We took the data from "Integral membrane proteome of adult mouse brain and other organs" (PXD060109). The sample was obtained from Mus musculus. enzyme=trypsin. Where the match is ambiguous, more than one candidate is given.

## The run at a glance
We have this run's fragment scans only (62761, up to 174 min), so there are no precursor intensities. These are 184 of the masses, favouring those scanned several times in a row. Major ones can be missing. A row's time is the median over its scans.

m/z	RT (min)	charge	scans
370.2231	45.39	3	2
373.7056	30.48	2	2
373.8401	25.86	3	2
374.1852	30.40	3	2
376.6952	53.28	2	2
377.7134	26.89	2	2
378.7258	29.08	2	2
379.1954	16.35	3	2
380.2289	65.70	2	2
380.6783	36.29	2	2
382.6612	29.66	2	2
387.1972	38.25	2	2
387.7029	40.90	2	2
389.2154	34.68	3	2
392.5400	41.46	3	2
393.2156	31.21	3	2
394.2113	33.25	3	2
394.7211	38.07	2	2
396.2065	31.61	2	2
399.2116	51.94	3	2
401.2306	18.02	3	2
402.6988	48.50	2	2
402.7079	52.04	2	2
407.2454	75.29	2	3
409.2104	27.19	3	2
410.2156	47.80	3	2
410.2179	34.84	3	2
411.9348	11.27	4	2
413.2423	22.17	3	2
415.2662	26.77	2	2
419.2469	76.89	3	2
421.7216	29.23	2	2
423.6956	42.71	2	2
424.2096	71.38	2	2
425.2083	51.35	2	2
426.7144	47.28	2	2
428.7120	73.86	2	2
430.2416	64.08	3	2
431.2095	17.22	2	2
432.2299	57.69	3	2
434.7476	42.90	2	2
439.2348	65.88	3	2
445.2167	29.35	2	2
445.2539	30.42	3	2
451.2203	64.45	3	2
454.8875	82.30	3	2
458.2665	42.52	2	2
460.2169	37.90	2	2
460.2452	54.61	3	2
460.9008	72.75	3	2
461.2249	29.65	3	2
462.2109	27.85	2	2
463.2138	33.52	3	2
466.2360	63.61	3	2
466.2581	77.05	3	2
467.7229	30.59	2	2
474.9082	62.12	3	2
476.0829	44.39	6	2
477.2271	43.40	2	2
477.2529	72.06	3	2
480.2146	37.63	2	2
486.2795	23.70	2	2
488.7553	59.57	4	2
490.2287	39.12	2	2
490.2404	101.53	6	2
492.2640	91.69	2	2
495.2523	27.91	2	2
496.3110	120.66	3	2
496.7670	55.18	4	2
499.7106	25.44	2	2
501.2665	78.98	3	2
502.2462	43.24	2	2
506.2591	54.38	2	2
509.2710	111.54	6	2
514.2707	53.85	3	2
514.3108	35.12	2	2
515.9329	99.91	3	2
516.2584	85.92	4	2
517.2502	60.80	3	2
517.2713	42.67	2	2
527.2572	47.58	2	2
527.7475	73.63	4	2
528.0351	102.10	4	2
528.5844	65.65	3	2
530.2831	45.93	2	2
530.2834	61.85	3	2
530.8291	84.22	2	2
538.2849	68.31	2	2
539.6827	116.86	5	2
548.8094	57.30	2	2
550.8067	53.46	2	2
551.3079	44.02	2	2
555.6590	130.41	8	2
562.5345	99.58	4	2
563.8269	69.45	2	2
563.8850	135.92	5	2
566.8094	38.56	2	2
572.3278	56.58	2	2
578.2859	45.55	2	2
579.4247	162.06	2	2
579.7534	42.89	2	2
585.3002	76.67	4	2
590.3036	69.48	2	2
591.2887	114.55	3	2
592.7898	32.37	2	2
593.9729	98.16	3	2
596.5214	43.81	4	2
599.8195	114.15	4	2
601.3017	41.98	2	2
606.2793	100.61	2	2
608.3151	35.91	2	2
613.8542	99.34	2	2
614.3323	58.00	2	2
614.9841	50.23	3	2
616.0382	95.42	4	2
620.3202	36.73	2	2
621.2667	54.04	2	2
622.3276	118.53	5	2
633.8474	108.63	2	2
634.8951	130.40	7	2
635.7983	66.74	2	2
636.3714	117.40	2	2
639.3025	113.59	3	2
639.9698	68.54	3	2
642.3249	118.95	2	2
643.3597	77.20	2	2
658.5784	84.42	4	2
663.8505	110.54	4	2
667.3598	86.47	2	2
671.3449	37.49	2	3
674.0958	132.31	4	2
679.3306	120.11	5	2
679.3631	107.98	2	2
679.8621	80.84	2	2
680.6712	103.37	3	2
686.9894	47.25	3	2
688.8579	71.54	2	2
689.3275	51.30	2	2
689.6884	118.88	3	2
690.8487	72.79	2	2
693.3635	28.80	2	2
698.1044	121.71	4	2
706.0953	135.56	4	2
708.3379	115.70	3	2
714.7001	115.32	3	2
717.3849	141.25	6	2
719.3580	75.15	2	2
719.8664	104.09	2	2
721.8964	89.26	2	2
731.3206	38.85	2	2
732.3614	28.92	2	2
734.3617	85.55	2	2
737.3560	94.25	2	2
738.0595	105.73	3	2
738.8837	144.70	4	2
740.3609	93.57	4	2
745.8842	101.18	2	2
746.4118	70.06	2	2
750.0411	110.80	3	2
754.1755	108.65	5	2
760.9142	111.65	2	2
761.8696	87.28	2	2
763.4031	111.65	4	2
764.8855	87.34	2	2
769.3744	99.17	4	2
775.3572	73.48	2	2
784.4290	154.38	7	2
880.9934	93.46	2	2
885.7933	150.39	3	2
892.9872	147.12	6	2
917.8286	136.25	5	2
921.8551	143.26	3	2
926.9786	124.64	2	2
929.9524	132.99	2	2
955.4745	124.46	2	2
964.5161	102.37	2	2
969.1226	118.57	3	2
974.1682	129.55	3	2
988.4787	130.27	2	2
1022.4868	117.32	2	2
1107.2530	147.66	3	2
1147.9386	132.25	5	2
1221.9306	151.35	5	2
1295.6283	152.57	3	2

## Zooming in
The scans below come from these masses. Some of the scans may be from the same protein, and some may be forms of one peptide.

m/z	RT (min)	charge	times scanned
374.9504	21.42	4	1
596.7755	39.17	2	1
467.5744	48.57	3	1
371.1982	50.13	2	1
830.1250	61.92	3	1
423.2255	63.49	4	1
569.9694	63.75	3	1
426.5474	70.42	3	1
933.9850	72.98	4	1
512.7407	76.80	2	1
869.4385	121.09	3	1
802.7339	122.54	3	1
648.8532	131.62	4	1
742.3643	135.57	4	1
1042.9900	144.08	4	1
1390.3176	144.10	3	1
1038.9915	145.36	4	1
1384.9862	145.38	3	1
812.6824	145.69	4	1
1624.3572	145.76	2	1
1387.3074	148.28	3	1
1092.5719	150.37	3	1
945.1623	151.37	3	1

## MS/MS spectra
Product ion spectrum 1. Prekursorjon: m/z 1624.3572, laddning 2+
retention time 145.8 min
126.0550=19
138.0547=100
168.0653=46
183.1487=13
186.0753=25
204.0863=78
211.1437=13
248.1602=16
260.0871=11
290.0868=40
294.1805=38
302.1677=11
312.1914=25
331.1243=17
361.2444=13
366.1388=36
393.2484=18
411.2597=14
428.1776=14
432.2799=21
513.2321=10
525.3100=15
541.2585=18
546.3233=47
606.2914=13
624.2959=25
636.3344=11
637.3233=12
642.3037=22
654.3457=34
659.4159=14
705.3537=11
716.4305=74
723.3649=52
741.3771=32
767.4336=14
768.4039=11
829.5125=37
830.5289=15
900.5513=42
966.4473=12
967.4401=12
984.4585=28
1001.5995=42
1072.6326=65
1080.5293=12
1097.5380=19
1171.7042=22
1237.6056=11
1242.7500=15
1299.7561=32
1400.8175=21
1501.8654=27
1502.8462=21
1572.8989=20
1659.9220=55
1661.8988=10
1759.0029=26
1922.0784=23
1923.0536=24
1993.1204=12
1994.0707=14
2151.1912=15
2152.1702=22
What it could be:
  SGDAPLTVNELGTAYVSATTGAVATALGLNALTK (prob. 99%)
Protein: Sideroflexin-1 (Sfxn1, Q99JR1)
Matched peaks: 183.1487 is int. PL-28, 211.1437 is int. PL, 248.1602 is y2, 260.0871 is b3, 294.1805 is int. PLT-18, 312.1914 is int. PLT, 331.1243 is b4, 361.2444 is y3, 411.2597 is int. PLTV, 428.1776 is b5, 432.2799 is y4, 541.2585 is b6, 546.3233 is y5, 624.2959 is b7-18, 642.3037 is b7, 654.3457 is int. PLTVNE, 659.4159 is y6, 716.4305 is y7, 723.3649 is b8-18, 741.3771 is b8, 829.5125 is y8, 900.5513 is y9, 966.4473 is b10-18, 967.4401 is b10-17, 984.4585 is b10, 1001.5995 is y10, 1072.6326 is y11, 1080.5293 is b11-17, 1097.5380 is b11, 1171.7042 is y12, 1237.6056 is b13-18, 1242.7500 is y13, 1299.7561 is y14, 1400.8175 is y15, 1501.8654 is y16, 1572.8989 is y17, 1659.9220 is y18, 1759.0029 is y19, 1922.0784 is y20, 1993.1204 is y21, 2151.1912 is y23

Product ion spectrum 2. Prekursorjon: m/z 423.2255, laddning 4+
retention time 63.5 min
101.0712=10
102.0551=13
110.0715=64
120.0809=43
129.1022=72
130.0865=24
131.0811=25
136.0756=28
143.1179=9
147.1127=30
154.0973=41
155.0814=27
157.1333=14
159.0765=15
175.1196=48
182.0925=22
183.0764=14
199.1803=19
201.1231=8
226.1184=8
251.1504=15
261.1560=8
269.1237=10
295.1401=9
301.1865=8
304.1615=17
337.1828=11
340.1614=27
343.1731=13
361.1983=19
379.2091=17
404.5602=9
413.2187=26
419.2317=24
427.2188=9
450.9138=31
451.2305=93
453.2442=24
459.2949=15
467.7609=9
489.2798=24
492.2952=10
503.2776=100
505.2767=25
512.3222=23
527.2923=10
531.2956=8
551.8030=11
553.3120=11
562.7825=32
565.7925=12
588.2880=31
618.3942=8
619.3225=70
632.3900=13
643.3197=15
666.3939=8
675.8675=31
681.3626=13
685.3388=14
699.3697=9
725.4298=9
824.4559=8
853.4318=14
What it could be:
  QAS(-18.01)ALIDRPAPHFER (prob. 85%)
Protein: Protein 4.1 (Epb41, P48193)
Matched peaks: 101.0712 is a1, 102.0551 is imm(E), 110.0715 is imm(H), 120.0809 is imm(F), 175.1196 is y1, 182.0925 is b2-18, 183.0764 is b2-17, 226.1184 is y3^2+, 269.1237 is b3, 304.1615 is y2, 337.1828 is y8^3+, 340.1614 is b4, 343.1731 is y5^2+, 413.2187 is y10^3+, 419.2317 is b8^2+, 427.2188 is y7^2+, 450.9138 is y11^3+, 451.2305 is y3, 453.2442 is b5, 467.7609 is b9^2+, 503.2776 is b10^2+, 551.8030 is b11^2+, 562.7825 is y9^2+, 588.2880 is y4, 619.3225 is y10^2+, 675.8675 is y11^2+, 681.3626 is b7, 685.3388 is y5, 853.4318 is y7

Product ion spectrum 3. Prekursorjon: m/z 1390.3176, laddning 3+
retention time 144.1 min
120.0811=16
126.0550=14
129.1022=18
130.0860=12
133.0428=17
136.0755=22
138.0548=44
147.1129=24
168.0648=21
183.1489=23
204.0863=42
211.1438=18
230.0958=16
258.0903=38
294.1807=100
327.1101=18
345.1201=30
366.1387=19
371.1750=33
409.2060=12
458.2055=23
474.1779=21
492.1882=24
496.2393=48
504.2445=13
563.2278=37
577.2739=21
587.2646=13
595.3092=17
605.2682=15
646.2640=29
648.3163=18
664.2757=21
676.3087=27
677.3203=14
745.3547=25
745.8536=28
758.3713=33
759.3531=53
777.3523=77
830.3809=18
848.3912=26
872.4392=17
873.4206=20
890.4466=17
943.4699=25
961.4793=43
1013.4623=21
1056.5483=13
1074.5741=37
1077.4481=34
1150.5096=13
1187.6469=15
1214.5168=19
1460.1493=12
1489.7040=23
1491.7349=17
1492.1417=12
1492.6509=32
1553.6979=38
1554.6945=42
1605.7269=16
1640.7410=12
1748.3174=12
What it could be:
  LPC(+57.02)SFATLALLGSYTIQSELGDYDPELHGM(+15.99)DYVSDFK (prob. 98%)
Protein: Protein 4.1 (Epb41, P48193)
Matched peaks: 120.0811 is imm(F), 129.1022 is y1-18, 130.0860 is y1-17, 133.0428 is imm(C(cam)), 136.0755 is imm(Y), 147.1129 is y1, 183.1489 is a2, 211.1438 is b2, 230.0958 is int. PC(+57.02)-28, 258.0903 is int. PC(+57.02), 294.1807 is y2, 327.1101 is int. PC(+57.02)S-18, 345.1201 is int. PC(+57.02)S, 371.1750 is b3, 409.2060 is y3, 458.2055 is b4, 492.1882 is int. PC(+57.02)SF, 496.2393 is y4, 563.2278 is int. PC(+57.02)SFA, 587.2646 is b5-18, 595.3092 is y5, 605.2682 is b5, 648.3163 is a6, 664.2757 is int. PC(+57.02)SFAT, 676.3087 is b6, 758.3713 is y6, 759.3531 is b7-18, 777.3523 is b7, 872.4392 is b8-18, 890.4466 is b8, 943.4699 is b9-18, 961.4793 is b9, 1013.4623 is y9-64, 1056.5483 is b10-18, 1074.5741 is b10, 1077.4481 is y9, 1150.5096 is y10-64, 1187.6469 is b11, 1214.5168 is y10, 1553.6979 is y13, 1554.6945 is y13 13C

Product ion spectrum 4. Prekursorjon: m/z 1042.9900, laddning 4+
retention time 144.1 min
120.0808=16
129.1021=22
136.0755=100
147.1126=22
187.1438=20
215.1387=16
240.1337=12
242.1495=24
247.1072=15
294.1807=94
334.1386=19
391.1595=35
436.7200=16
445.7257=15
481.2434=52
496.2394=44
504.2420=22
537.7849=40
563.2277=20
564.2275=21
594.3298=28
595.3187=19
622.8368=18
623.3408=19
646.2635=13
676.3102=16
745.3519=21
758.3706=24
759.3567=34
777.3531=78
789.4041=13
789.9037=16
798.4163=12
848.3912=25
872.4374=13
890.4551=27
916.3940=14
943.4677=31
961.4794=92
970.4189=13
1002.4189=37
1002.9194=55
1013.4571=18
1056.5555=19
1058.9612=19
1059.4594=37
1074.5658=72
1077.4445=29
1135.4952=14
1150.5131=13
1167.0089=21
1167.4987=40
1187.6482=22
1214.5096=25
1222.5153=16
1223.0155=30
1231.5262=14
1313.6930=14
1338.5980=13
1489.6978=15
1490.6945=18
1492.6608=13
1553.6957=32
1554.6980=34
The same neutral mass as scan 3, in a different charge state and at about the same time. Shared peaks include that scan's b11, y1, y2, y4, y6, y9, y10 and y13.
What it could be:
  LPC(+57.02)SFATLALLGSYTIQSELGDYDPELHGM(+15.99)DYVSDFK (prob. 95%)
Protein: Protein 4.1 (Epb41, P48193)
Matched peaks: 120.0808 is imm(F), 129.1021 is y1-18, 136.0755 is imm(Y), 147.1126 is y1, 187.1438 is int. TL-28, 215.1387 is int. TL, 242.1495 is int. IQ, 294.1807 is y2, 496.2394 is y4, 563.2277 is int. PC(+57.02)SFA, 676.3102 is b6, 758.3706 is y6, 777.3531 is b7, 872.4374 is b8-18, 916.3940 is y15^2+, 943.4677 is b9-18, 961.4794 is b9, 970.4189 is y17-64^2+, 1002.4189 is y17^2+, 1002.9194 is y17^2+ 13C, 1013.4571 is y9-64, 1056.5555 is b10-18, 1058.9612 is y18^2+, 1059.4594 is y18^2+ 13C, 1074.5658 is b10, 1077.4445 is y9, 1150.5131 is y10-64, 1187.6482 is b11, 1214.5096 is y10, 1222.5153 is y21-17^2+, 1223.0155 is y21-17^2+ 13C, 1313.6930 is b13-18, 1489.6978 is y13-64, 1490.6945 is y13-64 13C, 1553.6957 is y13, 1554.6980 is y13 13C

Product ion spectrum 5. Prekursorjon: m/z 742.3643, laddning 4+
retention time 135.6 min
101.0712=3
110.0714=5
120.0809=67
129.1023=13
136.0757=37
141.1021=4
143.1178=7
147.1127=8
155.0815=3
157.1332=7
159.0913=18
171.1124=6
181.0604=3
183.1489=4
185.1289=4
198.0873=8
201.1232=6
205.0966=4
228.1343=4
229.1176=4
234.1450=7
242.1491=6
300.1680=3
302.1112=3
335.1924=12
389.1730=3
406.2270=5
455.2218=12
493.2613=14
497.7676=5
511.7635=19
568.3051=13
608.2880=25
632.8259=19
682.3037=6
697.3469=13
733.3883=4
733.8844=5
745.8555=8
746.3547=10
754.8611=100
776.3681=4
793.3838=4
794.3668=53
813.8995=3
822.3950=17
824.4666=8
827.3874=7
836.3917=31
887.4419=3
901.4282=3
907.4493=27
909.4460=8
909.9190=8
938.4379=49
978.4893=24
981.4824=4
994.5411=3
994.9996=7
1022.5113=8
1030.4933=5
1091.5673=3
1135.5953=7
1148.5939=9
What it could be:
  RVC(+57.02)EHLNLLEEDYFGLALWDSATSK (prob. 99%)
Protein: Protein 4.1 (Epb41, P48193)
Matched peaks: 110.0714 is imm(H), 120.0809 is b2-17^2+, 129.1023 is y1-18, 136.0757 is imm(Y), 143.1178 is int. GL-28, 147.1127 is y1, 157.1332 is int. LA-28, 159.0913 is imm(W), 171.1124 is int. GL, 185.1289 is int. LA, 205.0966 is int. FG, 228.1343 is int. LN, 234.1450 is y2, 242.1491 is int. GLA, 300.1680 is int. LW, 302.1112 is int. WD, 335.1924 is y3, 389.1730 is y7-17^2+, 406.2270 is y4, 455.2218 is b7^2+, 493.2613 is y5, 511.7635 is b8^2+, 568.3051 is b9^2+, 608.2880 is y6, 632.8259 is b10^2+, 682.3037 is b5, 697.3469 is b11^2+, 745.8555 is b12-18^2+, 746.3547 is b12-17^2+, 754.8611 is b12^2+, 794.3668 is y7, 827.3874 is b13-18^2+, 836.3917 is b13^2+, 907.4493 is y8, 909.9190 is b14^2+, 938.4379 is b15^2+, 978.4893 is y9, 1022.5113 is b8, 1030.4933 is b17^2+, 1091.5673 is y10, 1135.5953 is b9, 1148.5939 is y11

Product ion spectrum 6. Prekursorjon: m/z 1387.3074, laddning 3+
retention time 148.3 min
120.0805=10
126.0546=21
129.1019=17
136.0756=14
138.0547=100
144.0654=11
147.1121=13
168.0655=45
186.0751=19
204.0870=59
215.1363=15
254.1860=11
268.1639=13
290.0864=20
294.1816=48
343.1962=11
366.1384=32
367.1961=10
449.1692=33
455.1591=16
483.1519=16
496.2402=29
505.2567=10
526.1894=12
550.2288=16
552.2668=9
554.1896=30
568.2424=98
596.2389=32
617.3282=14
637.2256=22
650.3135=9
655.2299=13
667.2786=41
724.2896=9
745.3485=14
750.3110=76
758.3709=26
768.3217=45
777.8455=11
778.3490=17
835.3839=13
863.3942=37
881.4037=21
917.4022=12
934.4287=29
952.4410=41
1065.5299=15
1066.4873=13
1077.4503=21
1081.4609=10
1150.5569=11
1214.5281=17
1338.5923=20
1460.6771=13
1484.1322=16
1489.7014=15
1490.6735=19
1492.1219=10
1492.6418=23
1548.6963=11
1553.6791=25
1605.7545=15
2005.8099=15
What it could be:
  LPC(+47.98)SFATLALLGSYTIQSELGDYDPELHGM(+15.99)DYVSDFK (prob. 35%)
Protein: Protein 4.1 (Epb41, P48193), if the peptide is right
Matched peaks: 120.0805 is imm(F), 129.1019 is y1-18, 136.0756 is imm(Y), 147.1121 is y1, 294.1816 is y2, 343.1962 is int. TIQ, 449.1692 is b4, 483.1519 is int. PC(+47.98)SF, 496.2402 is y4, 554.1896 is int. PC(+47.98)SFA, 568.2424 is a5, 596.2389 is b5, 667.2786 is b6, 750.3110 is b7-18, 758.3709 is y6, 768.3217 is b7, 863.3942 is b8-18, 881.4037 is b8, 934.4287 is b9-18, 952.4410 is b9, 1065.5299 is b10, 1077.4503 is y9, 1214.5281 is y10, 1489.7014 is y13-64, 1553.6791 is y13

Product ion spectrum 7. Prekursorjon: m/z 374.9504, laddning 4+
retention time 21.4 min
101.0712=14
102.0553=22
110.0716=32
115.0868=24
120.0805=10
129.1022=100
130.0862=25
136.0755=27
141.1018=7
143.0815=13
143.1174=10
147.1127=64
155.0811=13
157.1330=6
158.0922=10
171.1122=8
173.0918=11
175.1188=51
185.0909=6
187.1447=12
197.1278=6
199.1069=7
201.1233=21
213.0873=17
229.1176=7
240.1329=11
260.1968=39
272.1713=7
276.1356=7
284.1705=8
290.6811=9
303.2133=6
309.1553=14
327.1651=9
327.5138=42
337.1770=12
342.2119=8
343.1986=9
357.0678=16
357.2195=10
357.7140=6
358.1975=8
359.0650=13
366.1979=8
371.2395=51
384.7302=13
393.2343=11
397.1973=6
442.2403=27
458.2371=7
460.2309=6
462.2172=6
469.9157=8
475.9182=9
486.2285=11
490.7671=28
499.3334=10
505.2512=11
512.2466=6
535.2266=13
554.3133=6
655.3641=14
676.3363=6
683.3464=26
What it could be:
  AEREPEASQKPVR (prob. 99%)
Protein: Protein 4.1 (Epb41, P48193)
Matched peaks: 101.0712 is imm(Q), 102.0553 is imm(E), 158.0922 is y1-17, 173.0918 is a2, 175.1188 is y1, 357.7140 is y6^2+, 371.2395 is y3, 393.2343 is y7^2+, 458.2371 is a4, 475.9182 is y12^3+, 486.2285 is b4, 499.3334 is y4

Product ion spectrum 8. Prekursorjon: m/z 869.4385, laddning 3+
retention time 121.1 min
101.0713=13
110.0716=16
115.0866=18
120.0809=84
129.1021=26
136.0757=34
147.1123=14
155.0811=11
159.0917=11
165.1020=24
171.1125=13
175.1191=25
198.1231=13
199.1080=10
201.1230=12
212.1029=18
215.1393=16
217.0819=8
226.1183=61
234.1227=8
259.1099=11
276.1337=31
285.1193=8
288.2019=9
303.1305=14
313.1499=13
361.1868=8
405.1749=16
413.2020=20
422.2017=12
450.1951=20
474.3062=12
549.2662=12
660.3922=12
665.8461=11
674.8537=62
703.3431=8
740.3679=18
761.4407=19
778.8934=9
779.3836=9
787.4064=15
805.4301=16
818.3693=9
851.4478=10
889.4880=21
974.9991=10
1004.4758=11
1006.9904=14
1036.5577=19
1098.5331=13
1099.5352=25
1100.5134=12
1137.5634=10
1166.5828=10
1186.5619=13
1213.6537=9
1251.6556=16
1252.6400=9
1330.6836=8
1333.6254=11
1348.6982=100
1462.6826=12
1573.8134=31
What it could be:
  STNFVTANPTPQPGGTFQTWSVLR (prob. 99%)
Protein: Immunoglobulin heavy constant delta (Ighd, A0A0A6YW14)
Matched peaks: 101.0713 is imm(Q), 120.0809 is imm(F), 155.0811 is int. PG, 159.0917 is imm(W), 171.1125 is int. PT-28, 175.1191 is y1, 198.1231 is int. PQ-28, 199.1080 is int. PT, 201.1230 is int. VT, 212.1029 is int. NP, 226.1183 is int. PQ, 276.1337 is int. FQ, 285.1193 is b3-18, 288.2019 is y2, 303.1305 is b3, 313.1499 is int. NPT, 361.1868 is int. NFV, 422.2017 is a4, 450.1951 is b4, 474.3062 is y4, 549.2662 is b5, 660.3922 is y5, 665.8461 is y12-18^2+, 674.8537 is y12^2+, 703.3431 is b7-18, 761.4407 is y6, 778.8934 is y14-17^2+, 787.4064 is y14^2+, 818.3693 is b8-17, 889.4880 is y7, 1036.5577 is y8, 1251.6556 is y11, 1330.6836 is y12-18, 1348.6982 is y12, 1573.8134 is y14

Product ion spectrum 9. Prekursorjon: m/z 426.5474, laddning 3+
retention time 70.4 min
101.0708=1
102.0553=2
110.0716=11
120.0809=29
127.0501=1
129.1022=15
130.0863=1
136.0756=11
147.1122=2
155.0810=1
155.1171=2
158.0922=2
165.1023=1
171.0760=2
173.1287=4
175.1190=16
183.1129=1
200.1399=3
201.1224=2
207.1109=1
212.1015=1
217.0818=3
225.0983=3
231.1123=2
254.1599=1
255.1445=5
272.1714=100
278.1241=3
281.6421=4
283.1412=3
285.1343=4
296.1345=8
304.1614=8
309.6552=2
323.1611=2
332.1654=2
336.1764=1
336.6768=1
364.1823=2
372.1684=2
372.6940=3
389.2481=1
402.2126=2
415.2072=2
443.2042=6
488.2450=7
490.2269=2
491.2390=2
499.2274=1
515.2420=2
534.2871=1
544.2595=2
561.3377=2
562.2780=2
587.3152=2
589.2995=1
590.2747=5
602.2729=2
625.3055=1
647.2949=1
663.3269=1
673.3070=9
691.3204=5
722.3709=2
What it could be:
  ASHFFTVTDPR (prob. 99%)
Protein: Sideroflexin-1 (Sfxn1, Q99JR1)
Matched peaks: 110.0716 is imm(H), 120.0809 is imm(F), 158.0922 is y1-17, 173.1287 is int. TV-28, 175.1190 is y1, 183.1129 is int. TV-18, 201.1224 is int. TV, 217.0818 is int. TD, 225.0983 is int. SH, 254.1599 is y2-18, 255.1445 is y2-17, 272.1714 is y2, 278.1241 is b3-18, 285.1343 is int. HF, 296.1345 is b3, 372.1684 is int. SHF, 415.2072 is a4, 443.2042 is b4, 488.2450 is y4, 562.2780 is a5, 587.3152 is y5, 590.2747 is b5, 663.3269 is a6, 673.3070 is b6-18, 691.3204 is b6

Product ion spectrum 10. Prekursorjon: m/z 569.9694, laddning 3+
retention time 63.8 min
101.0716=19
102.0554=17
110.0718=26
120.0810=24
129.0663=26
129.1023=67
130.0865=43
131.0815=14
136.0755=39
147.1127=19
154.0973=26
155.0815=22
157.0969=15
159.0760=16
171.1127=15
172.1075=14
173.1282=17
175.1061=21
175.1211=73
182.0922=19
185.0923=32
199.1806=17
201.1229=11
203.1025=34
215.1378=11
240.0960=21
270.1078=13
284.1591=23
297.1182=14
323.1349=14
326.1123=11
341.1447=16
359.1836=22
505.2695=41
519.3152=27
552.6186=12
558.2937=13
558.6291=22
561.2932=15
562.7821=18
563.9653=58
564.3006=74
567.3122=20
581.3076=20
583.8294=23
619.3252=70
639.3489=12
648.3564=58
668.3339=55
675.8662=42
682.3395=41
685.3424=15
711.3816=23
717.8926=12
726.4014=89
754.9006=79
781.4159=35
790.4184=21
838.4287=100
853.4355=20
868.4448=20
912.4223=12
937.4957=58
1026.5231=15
Against scan 2, this peptide measures about 18.01 Da heavier. The peaks in common include that scan's y1, y5, y7, y9^2+, y10^2+ and y11^2+.
What it could be:
  QASALIDRPAPHFER (prob. 99%)
Protein: Protein 4.1 (Epb41, P48193)
Matched peaks: 101.0716 is a1, 102.0554 is imm(E), 110.0718 is imm(H), 120.0810 is imm(F), 131.0815 is int. AS-28, 159.0760 is int. AS, 172.1075 is a2, 175.1211 is y1, 182.0922 is b2-18, 270.1078 is b3-17, 341.1447 is b4-17, 505.2695 is y8^2+, 562.7821 is y9^2+, 563.9653 is precursor-18^3+, 564.3006 is precursor-18^3+ 13C, 567.3122 is b6-17, 619.3252 is y10^2+, 675.8662 is y11^2+, 682.3395 is b7-17, 685.3424 is y5, 711.3816 is y12^2+, 754.9006 is y13^2+, 781.4159 is y14-18^2+, 790.4184 is y14^2+, 853.4355 is y7

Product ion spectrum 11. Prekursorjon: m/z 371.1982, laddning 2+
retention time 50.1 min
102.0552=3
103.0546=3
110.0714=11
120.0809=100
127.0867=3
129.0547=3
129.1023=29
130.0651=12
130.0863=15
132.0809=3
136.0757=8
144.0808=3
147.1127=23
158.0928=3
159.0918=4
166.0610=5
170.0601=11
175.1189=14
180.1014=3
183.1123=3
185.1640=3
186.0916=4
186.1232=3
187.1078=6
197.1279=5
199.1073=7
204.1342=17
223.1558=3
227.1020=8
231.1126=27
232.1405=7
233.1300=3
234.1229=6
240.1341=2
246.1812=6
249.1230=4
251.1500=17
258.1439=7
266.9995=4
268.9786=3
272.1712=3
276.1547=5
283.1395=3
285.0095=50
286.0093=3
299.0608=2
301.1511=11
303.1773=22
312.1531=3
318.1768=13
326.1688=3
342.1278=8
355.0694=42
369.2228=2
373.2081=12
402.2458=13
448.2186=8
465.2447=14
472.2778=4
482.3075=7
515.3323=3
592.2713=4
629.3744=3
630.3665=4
What it could be:
  (-17.03)-QDIVAGR (prob. 90%)
Protein: Protein 4.1 (Epb41, P48193)
Matched peaks: 158.0928 is y1-17, 175.1189 is y1, 232.1405 is y2, 303.1773 is y3, 312.1531 is a3, 402.2458 is y4, 515.3323 is y5

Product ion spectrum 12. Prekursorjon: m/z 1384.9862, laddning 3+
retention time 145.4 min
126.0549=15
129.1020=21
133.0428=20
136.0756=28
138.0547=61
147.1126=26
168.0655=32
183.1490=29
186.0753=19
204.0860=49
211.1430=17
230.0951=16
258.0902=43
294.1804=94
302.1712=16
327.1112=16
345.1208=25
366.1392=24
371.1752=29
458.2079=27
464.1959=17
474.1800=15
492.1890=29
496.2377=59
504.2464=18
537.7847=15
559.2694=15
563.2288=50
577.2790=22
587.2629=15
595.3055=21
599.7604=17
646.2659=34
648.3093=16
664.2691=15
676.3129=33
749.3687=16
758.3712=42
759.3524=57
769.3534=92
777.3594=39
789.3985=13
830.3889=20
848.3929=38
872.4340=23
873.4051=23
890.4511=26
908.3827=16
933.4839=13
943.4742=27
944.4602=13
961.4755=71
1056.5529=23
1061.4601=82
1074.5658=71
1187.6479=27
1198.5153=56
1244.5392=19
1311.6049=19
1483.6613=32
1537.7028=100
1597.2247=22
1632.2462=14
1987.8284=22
Against scan 4, this peptide measures about 15.99 Da lighter. The peaks in common include that scan's b7, b9, b10, b11, y1, y2, y4 and y6. Shifted by that mass, divided by the ion's charge: scan 4's y9 to 1061.4601, y10 to 1198.5153, y13 to 1537.7028, y15^2+ to 908.3827.
What it could be:
  LPC(+57.02)SFATLALLGSYTIQSELGDYDPELHGMDYVSDFK (prob. 99%)
Protein: Protein 4.1 (Epb41, P48193)
Matched peaks: 129.1020 is y1-18, 133.0428 is imm(C(cam)), 136.0756 is imm(Y), 147.1126 is y1, 183.1490 is a2, 211.1430 is b2, 230.0951 is int. PC(+57.02)-28, 258.0902 is int. PC(+57.02), 294.1804 is y2, 327.1112 is int. PC(+57.02)S-18, 345.1208 is int. PC(+57.02)S, 371.1752 is b3, 458.2079 is b4, 492.1890 is int. PC(+57.02)SF, 496.2377 is y4, 563.2288 is int. PC(+57.02)SFA, 587.2629 is b5-18, 595.3055 is y5, 599.7604 is y10^2+, 676.3129 is b6, 749.3687 is a7, 758.3712 is y6, 759.3524 is b7-18, 769.3534 is y13^2+, 777.3594 is b7, 872.4340 is b8-18, 873.4051 is y7, 890.4511 is b8, 908.3827 is y15^2+, 933.4839 is a9, 943.4742 is b9-18, 961.4755 is b9, 1056.5529 is b10-18, 1061.4601 is y9, 1074.5658 is b10, 1187.6479 is b11, 1198.5153 is y10, 1311.6049 is y11, 1483.6613 is y26^2+, 1537.7028 is y13, 1632.2462 is y29^2+, 1987.8284 is y17

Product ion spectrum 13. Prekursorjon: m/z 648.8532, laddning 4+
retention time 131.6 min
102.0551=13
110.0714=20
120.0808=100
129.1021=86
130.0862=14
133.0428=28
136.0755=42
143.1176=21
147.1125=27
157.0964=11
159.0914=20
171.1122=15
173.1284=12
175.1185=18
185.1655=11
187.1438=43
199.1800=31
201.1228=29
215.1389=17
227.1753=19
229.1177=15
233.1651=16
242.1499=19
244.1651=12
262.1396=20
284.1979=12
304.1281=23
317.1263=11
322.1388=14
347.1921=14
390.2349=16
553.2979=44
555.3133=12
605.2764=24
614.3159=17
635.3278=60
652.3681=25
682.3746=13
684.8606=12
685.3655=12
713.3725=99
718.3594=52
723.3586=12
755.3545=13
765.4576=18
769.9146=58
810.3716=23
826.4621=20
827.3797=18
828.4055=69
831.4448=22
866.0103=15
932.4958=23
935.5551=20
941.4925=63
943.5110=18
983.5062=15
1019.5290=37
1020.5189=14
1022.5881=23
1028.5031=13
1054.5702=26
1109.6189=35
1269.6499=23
What it could be:
  AKDLEGVDIILGVC(+57.02)SSGLLVYKDK (prob. 99%)
Protein: Protein 4.1 (Epb41, P48193)
Matched peaks: 102.0551 is imm(E), 129.1021 is y1-18, 130.0862 is y1-17, 133.0428 is imm(C(cam)), 136.0755 is imm(Y), 143.1176 is int. LG-28, 147.1125 is y1, 157.0964 is int. GV, 171.1122 is int. LG, 199.1800 is int. II-28, 201.1228 is int. DL-28, 227.1753 is int. II, 229.1177 is int. DL, 262.1396 is y2, 284.1979 is int. ILG, 317.1263 is int. GVC(+57.02), 390.2349 is y3, 553.2979 is y4, 555.3133 is y10^2+, 614.3159 is b6, 635.3278 is y11^2+, 652.3681 is y5, 684.8606 is y12^2+, 685.3655 is y12^2+ 13C, 769.9146 is y14^2+, 826.4621 is y15^2+, 828.4055 is b8, 935.5551 is y8, 941.4925 is b9, 1022.5881 is y9, 1054.5702 is b10, 1109.6189 is y10, 1269.6499 is y11

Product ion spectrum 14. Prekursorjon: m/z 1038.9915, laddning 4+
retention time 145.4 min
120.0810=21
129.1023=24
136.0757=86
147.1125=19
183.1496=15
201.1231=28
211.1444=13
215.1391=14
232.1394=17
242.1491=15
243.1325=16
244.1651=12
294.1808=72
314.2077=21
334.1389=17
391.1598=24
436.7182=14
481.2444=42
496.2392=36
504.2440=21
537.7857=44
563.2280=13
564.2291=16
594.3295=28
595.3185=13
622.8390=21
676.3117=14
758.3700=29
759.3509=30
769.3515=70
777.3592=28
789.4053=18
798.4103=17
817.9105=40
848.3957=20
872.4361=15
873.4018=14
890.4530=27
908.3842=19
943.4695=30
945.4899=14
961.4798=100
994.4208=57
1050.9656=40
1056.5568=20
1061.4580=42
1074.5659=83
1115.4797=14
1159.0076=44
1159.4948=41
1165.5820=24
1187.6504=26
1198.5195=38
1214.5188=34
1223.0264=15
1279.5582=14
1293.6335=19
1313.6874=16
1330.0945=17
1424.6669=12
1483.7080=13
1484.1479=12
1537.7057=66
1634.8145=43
The same neutral mass as scan 12, at another charge and at about the same time. Shared peaks include that scan's y2, y4, y6, y7, y9, y10, y13 and y13^2+.
What it could be:
  LPC(+57.02)SFATLALLGSYTIQSELGDYDPELHGMDYVSDFK (prob. 98%)
Protein: Protein 4.1 (Epb41, P48193)
Matched peaks: 120.0810 is imm(F), 129.1023 is y1-18, 136.0757 is imm(Y), 147.1125 is y1, 183.1496 is a2, 211.1444 is b2, 215.1391 is int. TL, 242.1491 is int. IQ, 243.1325 is int. EL, 294.1808 is y2, 496.2392 is y4, 563.2280 is int. PC(+57.02)SFA, 676.3117 is b6, 758.3700 is y6, 759.3509 is b7-18, 769.3515 is y13^2+, 777.3592 is b7, 872.4361 is b8-18, 873.4018 is y7, 890.4530 is b8, 943.4695 is b9-18, 961.4798 is b9, 994.4208 is y17^2+, 1050.9656 is y18^2+, 1056.5568 is b10-18, 1061.4580 is y9, 1074.5659 is b10, 1115.4797 is y19^2+, 1159.0076 is y20^2+, 1187.6504 is b11, 1198.5195 is y10, 1214.5188 is y21-17^2+, 1223.0264 is y21^2+, 1279.5582 is y22^2+, 1313.6874 is b13-18, 1330.0945 is y23^2+, 1537.7057 is y13

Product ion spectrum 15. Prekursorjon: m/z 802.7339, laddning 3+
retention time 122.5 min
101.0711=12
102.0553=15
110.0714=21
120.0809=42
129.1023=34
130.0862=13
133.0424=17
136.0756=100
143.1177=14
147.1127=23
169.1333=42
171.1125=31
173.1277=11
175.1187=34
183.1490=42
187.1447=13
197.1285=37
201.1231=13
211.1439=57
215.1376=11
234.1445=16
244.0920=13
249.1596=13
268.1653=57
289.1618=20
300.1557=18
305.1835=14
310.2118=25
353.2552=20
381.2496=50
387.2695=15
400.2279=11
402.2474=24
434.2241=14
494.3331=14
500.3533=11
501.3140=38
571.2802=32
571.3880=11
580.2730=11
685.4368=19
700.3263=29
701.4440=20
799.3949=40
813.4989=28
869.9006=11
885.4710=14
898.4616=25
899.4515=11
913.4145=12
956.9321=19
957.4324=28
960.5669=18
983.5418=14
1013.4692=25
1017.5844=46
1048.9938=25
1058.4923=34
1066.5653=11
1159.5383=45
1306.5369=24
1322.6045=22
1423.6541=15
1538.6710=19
What it could be:
  LPVALSSSLDTYTC(+57.02)VVEHEASK (prob. 99%)
Protein: Immunoglobulin heavy constant delta (Ighd, A0A0A6YW14)
Matched peaks: 102.0553 is imm(E), 110.0714 is imm(H), 129.1023 is y1-18, 130.0862 is y1-17, 133.0424 is imm(C(cam)), 136.0756 is imm(Y), 143.1177 is int. VA-28, 147.1127 is y1, 169.1333 is int. PV-28, 171.1125 is int. VA, 173.1277 is int. LS-28, 183.1490 is a2, 197.1285 is int. PV, 201.1231 is int. LS, 211.1439 is b2, 234.1445 is y2, 268.1653 is int. PVA, 305.1835 is y3, 310.2118 is b3, 353.2552 is a4, 381.2496 is b4, 434.2241 is y4, 494.3331 is b5, 571.2802 is y5, 580.2730 is y10^2+, 700.3263 is y6, 799.3949 is y7, 869.9006 is y15^2+, 898.4616 is y8, 913.4145 is y16^2+, 956.9321 is y17^2+, 957.4324 is y17^2+ 13C, 983.5418 is b10, 1013.4692 is y18^2+, 1048.9938 is y19^2+, 1058.4923 is y9, 1159.5383 is y10, 1322.6045 is y11, 1423.6541 is y12, 1538.6710 is y13

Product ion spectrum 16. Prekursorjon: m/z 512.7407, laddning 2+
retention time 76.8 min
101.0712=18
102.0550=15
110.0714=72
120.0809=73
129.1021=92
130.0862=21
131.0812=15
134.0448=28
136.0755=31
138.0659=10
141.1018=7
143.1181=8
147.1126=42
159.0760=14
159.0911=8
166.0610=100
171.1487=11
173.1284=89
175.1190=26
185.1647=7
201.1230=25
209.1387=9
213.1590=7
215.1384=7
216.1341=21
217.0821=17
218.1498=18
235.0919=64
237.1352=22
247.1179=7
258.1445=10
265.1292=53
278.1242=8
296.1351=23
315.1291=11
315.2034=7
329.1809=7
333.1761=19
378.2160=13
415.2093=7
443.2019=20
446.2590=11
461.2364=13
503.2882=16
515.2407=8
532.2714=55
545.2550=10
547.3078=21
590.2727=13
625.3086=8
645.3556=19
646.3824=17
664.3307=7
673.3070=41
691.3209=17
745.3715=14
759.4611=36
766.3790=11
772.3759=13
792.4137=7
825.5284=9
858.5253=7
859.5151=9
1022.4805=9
Compared with scan 9, this peptide measures about 253.15 Da lighter. The peaks in common include that scan's b3, b4, b5 and b6. Shifted by that mass: that scan's y4 to 235.0919 (y2 here).
What it could be:
  ASHFFTVTD (prob. 99%)
Protein: Sideroflexin-1 (Sfxn1, Q99JR1)
Matched peaks: 110.0714 is imm(H), 120.0809 is imm(F), 131.0812 is a2, 134.0448 is y1, 159.0760 is b2, 217.0821 is y2-18, 235.0919 is y2, 278.1242 is b3-18, 296.1351 is b3, 415.2093 is a4, 443.2019 is b4, 590.2727 is b5, 673.3070 is b6-18, 691.3209 is b6, 772.3759 is b7-18

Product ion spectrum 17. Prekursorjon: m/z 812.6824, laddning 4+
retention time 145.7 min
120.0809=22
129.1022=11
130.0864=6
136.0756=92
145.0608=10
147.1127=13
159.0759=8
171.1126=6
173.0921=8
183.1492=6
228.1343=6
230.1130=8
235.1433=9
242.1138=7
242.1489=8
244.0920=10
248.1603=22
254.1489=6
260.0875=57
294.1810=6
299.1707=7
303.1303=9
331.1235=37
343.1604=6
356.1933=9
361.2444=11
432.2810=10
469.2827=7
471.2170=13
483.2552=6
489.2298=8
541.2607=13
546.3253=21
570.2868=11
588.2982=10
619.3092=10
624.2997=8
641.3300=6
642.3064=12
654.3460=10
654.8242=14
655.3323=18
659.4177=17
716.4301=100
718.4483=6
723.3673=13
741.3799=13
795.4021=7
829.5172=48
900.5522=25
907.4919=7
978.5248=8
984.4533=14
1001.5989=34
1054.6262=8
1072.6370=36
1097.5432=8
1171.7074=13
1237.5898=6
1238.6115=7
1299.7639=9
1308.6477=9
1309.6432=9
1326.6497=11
Same neutral mass as scan 1, in a different charge state and at about the same time. Recurring here: scan 1's y5, y7, y8, y9, y10, y11, y12 and y14.
What it could be:
  SGDAPLTVNELGTAYVSATTGAVATALGLNALTK (prob. 99%)
Protein: Sideroflexin-1 (Sfxn1, Q99JR1)
Matched peaks: 129.1022 is y1-18, 130.0864 is y1-17, 136.0756 is imm(Y), 145.0608 is b2, 147.1127 is y1, 159.0759 is int. GT, 171.1126 is int. LG, 173.0921 is int. TA, 228.1343 is int. LN, 230.1130 is int. GTA, 242.1489 is int. AVA, 244.0920 is int. NE, 248.1603 is y2, 260.0875 is b3, 299.1707 is int. LNA, 303.1303 is a4, 331.1235 is b4, 343.1604 is int. VNE, 356.1933 is int. GLNA, 361.2444 is y3, 432.2810 is y4, 541.2607 is b6, 546.3253 is y5, 624.2997 is b7-18, 642.3064 is b7, 654.3460 is int. PLTVNE, 716.4301 is y7, 723.3673 is b8-18, 741.3799 is b8, 829.5172 is y8, 900.5522 is y9, 984.4533 is b10, 1001.5989 is y10, 1054.6262 is y11-18, 1072.6370 is y11, 1097.5432 is b11, 1171.7074 is y12, 1299.7639 is y14, 1308.6477 is b14-18, 1309.6432 is b14-18 13C, 1326.6497 is b14

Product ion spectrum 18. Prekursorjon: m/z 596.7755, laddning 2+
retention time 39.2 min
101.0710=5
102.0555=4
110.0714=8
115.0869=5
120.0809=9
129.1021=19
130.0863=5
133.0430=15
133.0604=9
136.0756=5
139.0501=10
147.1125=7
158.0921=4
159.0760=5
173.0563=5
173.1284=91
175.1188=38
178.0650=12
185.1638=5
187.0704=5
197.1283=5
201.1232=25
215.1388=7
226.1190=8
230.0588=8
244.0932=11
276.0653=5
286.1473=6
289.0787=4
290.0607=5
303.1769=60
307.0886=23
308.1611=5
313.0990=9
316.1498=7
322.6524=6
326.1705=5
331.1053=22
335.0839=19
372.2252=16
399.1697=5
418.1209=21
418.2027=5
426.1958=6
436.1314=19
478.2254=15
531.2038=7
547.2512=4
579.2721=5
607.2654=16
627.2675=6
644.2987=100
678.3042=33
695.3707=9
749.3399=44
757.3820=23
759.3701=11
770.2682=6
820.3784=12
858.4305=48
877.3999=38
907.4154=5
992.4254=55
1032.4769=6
What it could be:
  SLDGAAAESTDR (prob. 99%)
Protein: a variant or close relative of Protein 4.1 (Epb41, P48193)
Matched peaks: 102.0555 is imm(E), 158.0921 is y1-17, 173.1284 is a2, 175.1188 is y1, 201.1232 is b2, 244.0932 is int. DGA, 316.1498 is b3, 426.1958 is b5-18, 478.2254 is y4, 607.2654 is y5, 678.3042 is y6, 749.3399 is y7, 820.3784 is y8, 877.3999 is y9, 992.4254 is y10

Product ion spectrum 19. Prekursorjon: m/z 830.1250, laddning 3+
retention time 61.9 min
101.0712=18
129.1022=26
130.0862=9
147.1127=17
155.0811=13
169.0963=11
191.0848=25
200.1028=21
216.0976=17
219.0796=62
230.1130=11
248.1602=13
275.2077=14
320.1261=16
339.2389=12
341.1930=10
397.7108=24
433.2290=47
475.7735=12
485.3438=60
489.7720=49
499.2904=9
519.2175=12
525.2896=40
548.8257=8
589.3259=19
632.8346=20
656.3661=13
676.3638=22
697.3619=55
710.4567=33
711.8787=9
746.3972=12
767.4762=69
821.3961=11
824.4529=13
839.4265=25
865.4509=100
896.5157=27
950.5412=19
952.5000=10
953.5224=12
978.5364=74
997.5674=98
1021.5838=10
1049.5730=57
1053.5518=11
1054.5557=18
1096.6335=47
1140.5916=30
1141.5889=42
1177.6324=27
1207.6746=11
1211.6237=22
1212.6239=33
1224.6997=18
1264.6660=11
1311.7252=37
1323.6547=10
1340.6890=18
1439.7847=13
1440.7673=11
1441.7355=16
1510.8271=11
What it could be:
  SPRPTSAPAIAQSQVTEGPGAPIKK (prob. 99%)
Protein: Protein 4.1 (Epb41, P48193)
Matched peaks: 101.0712 is imm(Q), 129.1022 is y1-18, 130.0862 is y1-17, 147.1127 is y1, 155.0811 is int. GP, 169.0963 is int. AP, 200.1028 is int. AQ, 216.0976 is int. QS, 275.2077 is y2, 339.2389 is int. PIK, 341.1930 is b3, 397.7108 is b8^2+, 433.2290 is b9^2+, 485.3438 is y4, 489.7720 is b10^2+, 499.2904 is y10^2+, 525.2896 is b11^2+, 548.8257 is y11^2+, 632.8346 is b13^2+, 656.3661 is y13^2+, 697.3619 is b7, 710.4567 is y7, 711.8787 is y14-17^2+, 746.3972 is b15^2+, 767.4762 is y8, 824.4529 is precursor-17^3+, 865.4509 is b9, 896.5157 is y9, 950.5412 is a10, 978.5364 is b10, 997.5674 is y10, 1021.5838 is a11, 1049.5730 is b11, 1096.6335 is y11, 1177.6324 is b12, 1207.6746 is y12-17, 1224.6997 is y12, 1264.6660 is b13, 1311.7252 is y13, 1439.7847 is y14, 1510.8271 is y15
Looks chimeric with: M(+15.99)ATQASTLYSNNITK, charge 2, m/z 829.91; its peaks: 219.0796 is b2, 248.1602 is y2, 320.1261 is b3, 589.3259 is y5, 676.3638 is y6, 839.4265 is y7, 1053.5518 is y9, 1140.5916 is y10, 1211.6237 is y11

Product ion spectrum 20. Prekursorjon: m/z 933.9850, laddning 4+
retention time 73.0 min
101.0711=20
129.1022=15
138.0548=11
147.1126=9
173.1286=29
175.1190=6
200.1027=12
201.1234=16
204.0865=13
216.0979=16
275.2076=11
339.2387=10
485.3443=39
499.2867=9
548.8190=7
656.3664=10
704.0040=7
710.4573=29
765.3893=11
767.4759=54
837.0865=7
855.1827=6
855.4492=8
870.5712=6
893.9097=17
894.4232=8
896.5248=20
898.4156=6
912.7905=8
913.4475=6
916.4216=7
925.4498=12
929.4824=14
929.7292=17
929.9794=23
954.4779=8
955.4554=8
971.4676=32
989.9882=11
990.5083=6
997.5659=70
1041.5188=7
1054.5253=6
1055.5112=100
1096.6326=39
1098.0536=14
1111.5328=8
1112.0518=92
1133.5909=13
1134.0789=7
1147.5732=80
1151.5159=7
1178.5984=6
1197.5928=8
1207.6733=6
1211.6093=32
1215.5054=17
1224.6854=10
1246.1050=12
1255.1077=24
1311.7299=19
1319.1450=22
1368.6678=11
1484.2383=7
Compared with scan 19, the neutral mass is about 1244.56 Da heavier. Shared peaks include scan 19's y9, y10, y10^2+, y11, y11^2+, y12, y13 and y13^2+. Moved by the same mass, divided by the ion's charge: scan 19's b9^2+ to 1055.5112 (b22^2+ here), b10^2+ to 1112.0518 (b23^2+ here), b11^2+ to 1147.5732 (b24^2+ here), b13^2+ to 1255.1077 (b26^2+ here), b15^2+ to 1368.6678 (b28^2+ here).
What it could be:
  SLDGAAAAESTDRSPRPTSAPAIAQSQVTEGPGAPIKK (prob. 90%)
Protein: Protein 4.1 (Epb41, P48193)
Matched peaks: 101.0711 is imm(Q), 129.1022 is y1-18, 147.1126 is y1, 173.1286 is a2, 200.1027 is int. AQ, 201.1234 is b2, 216.0979 is int. QS, 275.2076 is y2, 339.2387 is int. PIK, 485.3443 is y4, 499.2867 is y10^2+, 548.8190 is y11^2+, 656.3664 is y13^2+, 704.0040 is b22^3+, 710.4573 is y7, 765.3893 is b24^3+, 767.4759 is y8, 837.0865 is b26^3+, 896.5248 is y9, 912.7905 is b28^3+, 929.4824 is precursor-18^4+, 929.7292 is precursor-17^4+, 929.9794 is precursor-17^4+ 13C, 971.4676 is b20^2+, 997.5659 is y10, 1055.5112 is b22^2+, 1096.6326 is y11, 1112.0518 is b23^2+, 1147.5732 is b24^2+, 1207.6733 is y12-17, 1211.6093 is b25^2+, 1224.6854 is y12, 1246.1050 is b26-18^2+, 1255.1077 is b26^2+, 1311.7299 is y13, 1319.1450 is b27^2+, 1368.6678 is b28^2+

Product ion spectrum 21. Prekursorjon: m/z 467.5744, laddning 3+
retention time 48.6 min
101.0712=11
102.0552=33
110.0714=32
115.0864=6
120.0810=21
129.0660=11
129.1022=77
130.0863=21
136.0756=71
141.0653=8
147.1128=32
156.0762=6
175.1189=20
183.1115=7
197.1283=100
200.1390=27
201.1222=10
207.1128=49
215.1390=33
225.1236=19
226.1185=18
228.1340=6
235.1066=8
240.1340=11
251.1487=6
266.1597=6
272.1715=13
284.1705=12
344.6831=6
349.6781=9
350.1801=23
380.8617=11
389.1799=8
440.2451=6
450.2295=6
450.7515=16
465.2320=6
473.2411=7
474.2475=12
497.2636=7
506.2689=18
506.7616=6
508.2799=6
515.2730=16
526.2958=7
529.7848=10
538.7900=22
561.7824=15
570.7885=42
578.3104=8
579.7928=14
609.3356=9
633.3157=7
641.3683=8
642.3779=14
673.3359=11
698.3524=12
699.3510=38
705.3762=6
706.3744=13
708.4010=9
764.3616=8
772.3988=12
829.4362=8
What it could be:
  ELEEKVM(+15.99)ELHK (prob. 99%)
Protein: Protein 4.1 (Epb41, P48193)
Matched peaks: 102.0552 is a1, 110.0714 is imm(H), 129.1022 is y1-18, 130.0863 is y1-17, 147.1128 is y1, 215.1390 is a2, 225.1236 is b2-18, 266.1597 is y2-18, 284.1705 is y2, 450.7515 is y7^2+, 506.2689 is y8-18^2+, 506.7616 is y8-17^2+, 508.2799 is y4-18, 515.2730 is y8^2+, 526.2958 is y4, 570.7885 is y9-18^2+, 579.7928 is y9^2+, 609.3356 is y5-64, 673.3359 is y5, 708.4010 is y6-64, 772.3988 is y6

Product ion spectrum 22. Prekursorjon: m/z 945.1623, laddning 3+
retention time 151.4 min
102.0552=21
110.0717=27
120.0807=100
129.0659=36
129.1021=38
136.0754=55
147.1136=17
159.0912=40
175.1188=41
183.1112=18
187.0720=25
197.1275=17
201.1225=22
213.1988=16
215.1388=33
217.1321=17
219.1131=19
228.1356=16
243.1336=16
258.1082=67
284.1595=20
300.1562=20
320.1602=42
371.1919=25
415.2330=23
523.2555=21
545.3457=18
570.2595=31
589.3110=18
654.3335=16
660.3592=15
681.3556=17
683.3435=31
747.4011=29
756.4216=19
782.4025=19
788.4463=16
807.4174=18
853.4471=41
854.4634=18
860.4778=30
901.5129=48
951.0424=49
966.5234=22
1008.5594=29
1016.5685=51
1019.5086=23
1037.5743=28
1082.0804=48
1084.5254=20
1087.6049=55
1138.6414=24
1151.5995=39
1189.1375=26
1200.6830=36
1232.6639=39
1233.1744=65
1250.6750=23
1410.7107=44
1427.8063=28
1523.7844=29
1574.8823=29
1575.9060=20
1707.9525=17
What it could be:
  AFTLYSLMQAALLC(+57.02)VNAIAVLHEER (prob. 99%)
Protein: Immediate early response 3-interacting protein 1 (Ier3ip1, Q9CR20)
Matched peaks: 102.0552 is imm(E), 110.0717 is imm(H), 120.0807 is imm(F), 136.0754 is imm(Y), 175.1188 is y1, 219.1131 is b2, 320.1602 is b3, 415.2330 is b4-18, 570.2595 is y4, 683.3435 is b6, 782.4025 is y6, 853.4471 is y7, 854.4634 is y15^2+, 966.5234 is y8, 1037.5743 is y9, 1151.5995 is y10, 1232.6639 is y11-18, 1250.6750 is y11, 1410.7107 is y12, 1523.7844 is y13, 1707.9525 is y15
Looks chimeric with: AGELSTLFDVGGIFGGILAGVISDRLEK, charge 3, m/z 945.51; its peaks: 129.0659 is b2, 147.1136 is y1, 258.1082 is b3, 371.1919 is b4, 747.4011 is y6, 860.4778 is y7, 1016.5685 is y9, 1087.6049 is y10, 1200.6830 is y11, 1574.8823 is y15

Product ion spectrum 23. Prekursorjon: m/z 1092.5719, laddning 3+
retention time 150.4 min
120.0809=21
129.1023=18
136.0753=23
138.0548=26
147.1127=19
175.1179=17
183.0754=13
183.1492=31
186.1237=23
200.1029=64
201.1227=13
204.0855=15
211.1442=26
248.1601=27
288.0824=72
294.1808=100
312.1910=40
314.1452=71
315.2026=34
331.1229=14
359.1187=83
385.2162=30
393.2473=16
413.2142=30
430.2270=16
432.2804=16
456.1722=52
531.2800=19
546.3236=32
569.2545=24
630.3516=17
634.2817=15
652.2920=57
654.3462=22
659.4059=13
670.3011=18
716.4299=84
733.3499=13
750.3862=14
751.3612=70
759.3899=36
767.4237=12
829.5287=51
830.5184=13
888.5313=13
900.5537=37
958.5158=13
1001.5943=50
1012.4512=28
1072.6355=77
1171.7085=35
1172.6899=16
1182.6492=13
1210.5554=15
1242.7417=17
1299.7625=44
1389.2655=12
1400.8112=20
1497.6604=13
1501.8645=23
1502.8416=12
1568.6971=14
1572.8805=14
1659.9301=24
Compared with scan 17, the neutral mass is about 27.99 Da heavier. Recurring here: scan 17's y4, y5, y7, y9, y10, y11, y12 and y14. Shifted by that mass: scan 17's b3 to 288.0824, b4 to 359.1187, b6 to 569.2545, b7 to 670.3011, b10 to 1012.4512.
What it could be:
  (+27.99)-SGDAPLTVNELGTAYVSATTGAVATALGLNALTK (prob. 85%)
Protein: Sideroflexin-1 (Sfxn1, Q99JR1)
Matched peaks: 129.1023 is y1-18, 136.0753 is imm(Y), 147.1127 is y1, 183.1492 is int. PL-28, 201.1227 is int. TV, 211.1442 is int. PL, 248.1601 is y2, 288.0824 is b3, 294.1808 is int. PLT-18, 312.1910 is int. PLT, 331.1229 is a4, 359.1187 is b4, 432.2804 is y4, 456.1722 is b5, 546.3236 is y5, 569.2545 is b6, 652.2920 is b7-18, 654.3462 is int. PLTVNE, 659.4059 is y6, 670.3011 is b7, 716.4299 is y7, 751.3612 is b8-18, 900.5537 is y9, 1001.5943 is y10, 1012.4512 is b10, 1072.6355 is y11, 1171.7085 is y12, 1242.7417 is y13, 1299.7625 is y14, 1400.8112 is y15, 1501.8645 is y16, 1572.8805 is y17, 1659.9301 is y18

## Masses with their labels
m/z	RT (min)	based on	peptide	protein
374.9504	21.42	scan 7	AEREPEASQKPVR	Epb41
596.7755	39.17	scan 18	SLDGAAAESTDR	a variant or close relative of Epb41
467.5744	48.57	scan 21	ELEEKVM(+15.99)ELHK	Epb41
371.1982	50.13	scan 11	(-17.03)-QDIVAGR	Epb41
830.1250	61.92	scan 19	SPRPTSAPAIAQSQVTEGPGAPIKK	Epb41
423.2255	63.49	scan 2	QAS(-18.01)ALIDRPAPHFER	Epb41
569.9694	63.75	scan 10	QASALIDRPAPHFER	Epb41
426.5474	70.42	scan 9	ASHFFTVTDPR	Sfxn1
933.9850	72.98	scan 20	SLDGAAAAESTDRSPRPTSAPAIAQSQVTEGPGAPIKK	Epb41
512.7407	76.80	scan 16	ASHFFTVTD	Sfxn1
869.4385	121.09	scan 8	STNFVTANPTPQPGGTFQTWSVLR	Ighd
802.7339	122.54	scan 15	LPVALSSSLDTYTC(+57.02)VVEHEASK	Ighd
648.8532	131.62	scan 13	AKDLEGVDIILGVC(+57.02)SSGLLVYKDK	Epb41
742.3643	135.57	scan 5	RVC(+57.02)EHLNLLEEDYFGLALWDSATSK	Epb41
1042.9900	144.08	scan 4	LPC(+57.02)SFATLALLGSYTIQSELGDYDPELHGM(+15.99)DYVSDFK	Epb41
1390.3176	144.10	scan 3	LPC(+57.02)SFATLALLGSYTIQSELGDYDPELHGM(+15.99)DYVSDFK	Epb41
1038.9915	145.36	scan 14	LPC(+57.02)SFATLALLGSYTIQSELGDYDPELHGMDYVSDFK	Epb41
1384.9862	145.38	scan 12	LPC(+57.02)SFATLALLGSYTIQSELGDYDPELHGMDYVSDFK	Epb41
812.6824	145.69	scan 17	SGDAPLTVNELGTAYVSATTGAVATALGLNALTK	Sfxn1
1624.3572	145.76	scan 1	SGDAPLTVNELGTAYVSATTGAVATALGLNALTK	Sfxn1
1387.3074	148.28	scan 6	LPC(+47.98)SFATLALLGSYTIQSELGDYDPELHGM(+15.99)DYVSDFK (only a guess)	Epb41, if the peptide is right
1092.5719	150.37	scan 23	(+27.99)-SGDAPLTVNELGTAYVSATTGAVATALGLNALTK	Sfxn1
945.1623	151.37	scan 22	AFTLYSLMQAALLC(+57.02)VNAIAVLHEER	Ier3ip1

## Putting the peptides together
- Scans 1, 9, 16, 17 and 23: 3 peptides of Sideroflexin-1 (Sfxn1, Q99JR1). These scans cover residues 25-35 and 137-170 of its 322 residues.
- Scans 2, 3, 4, 5, 7, 10, 11, 12, 13, 14, 18, 19, 20 and 21: 10 peptides of Protein 4.1 (Epb41, P48193) or of its close relatives. Scan 6 may belong here too.
- Scans 8 and 15: 2 peptides of Immunoglobulin heavy constant delta (Ighd, A0A0A6YW14). These scans cover residues 179-224 of its 291 residues.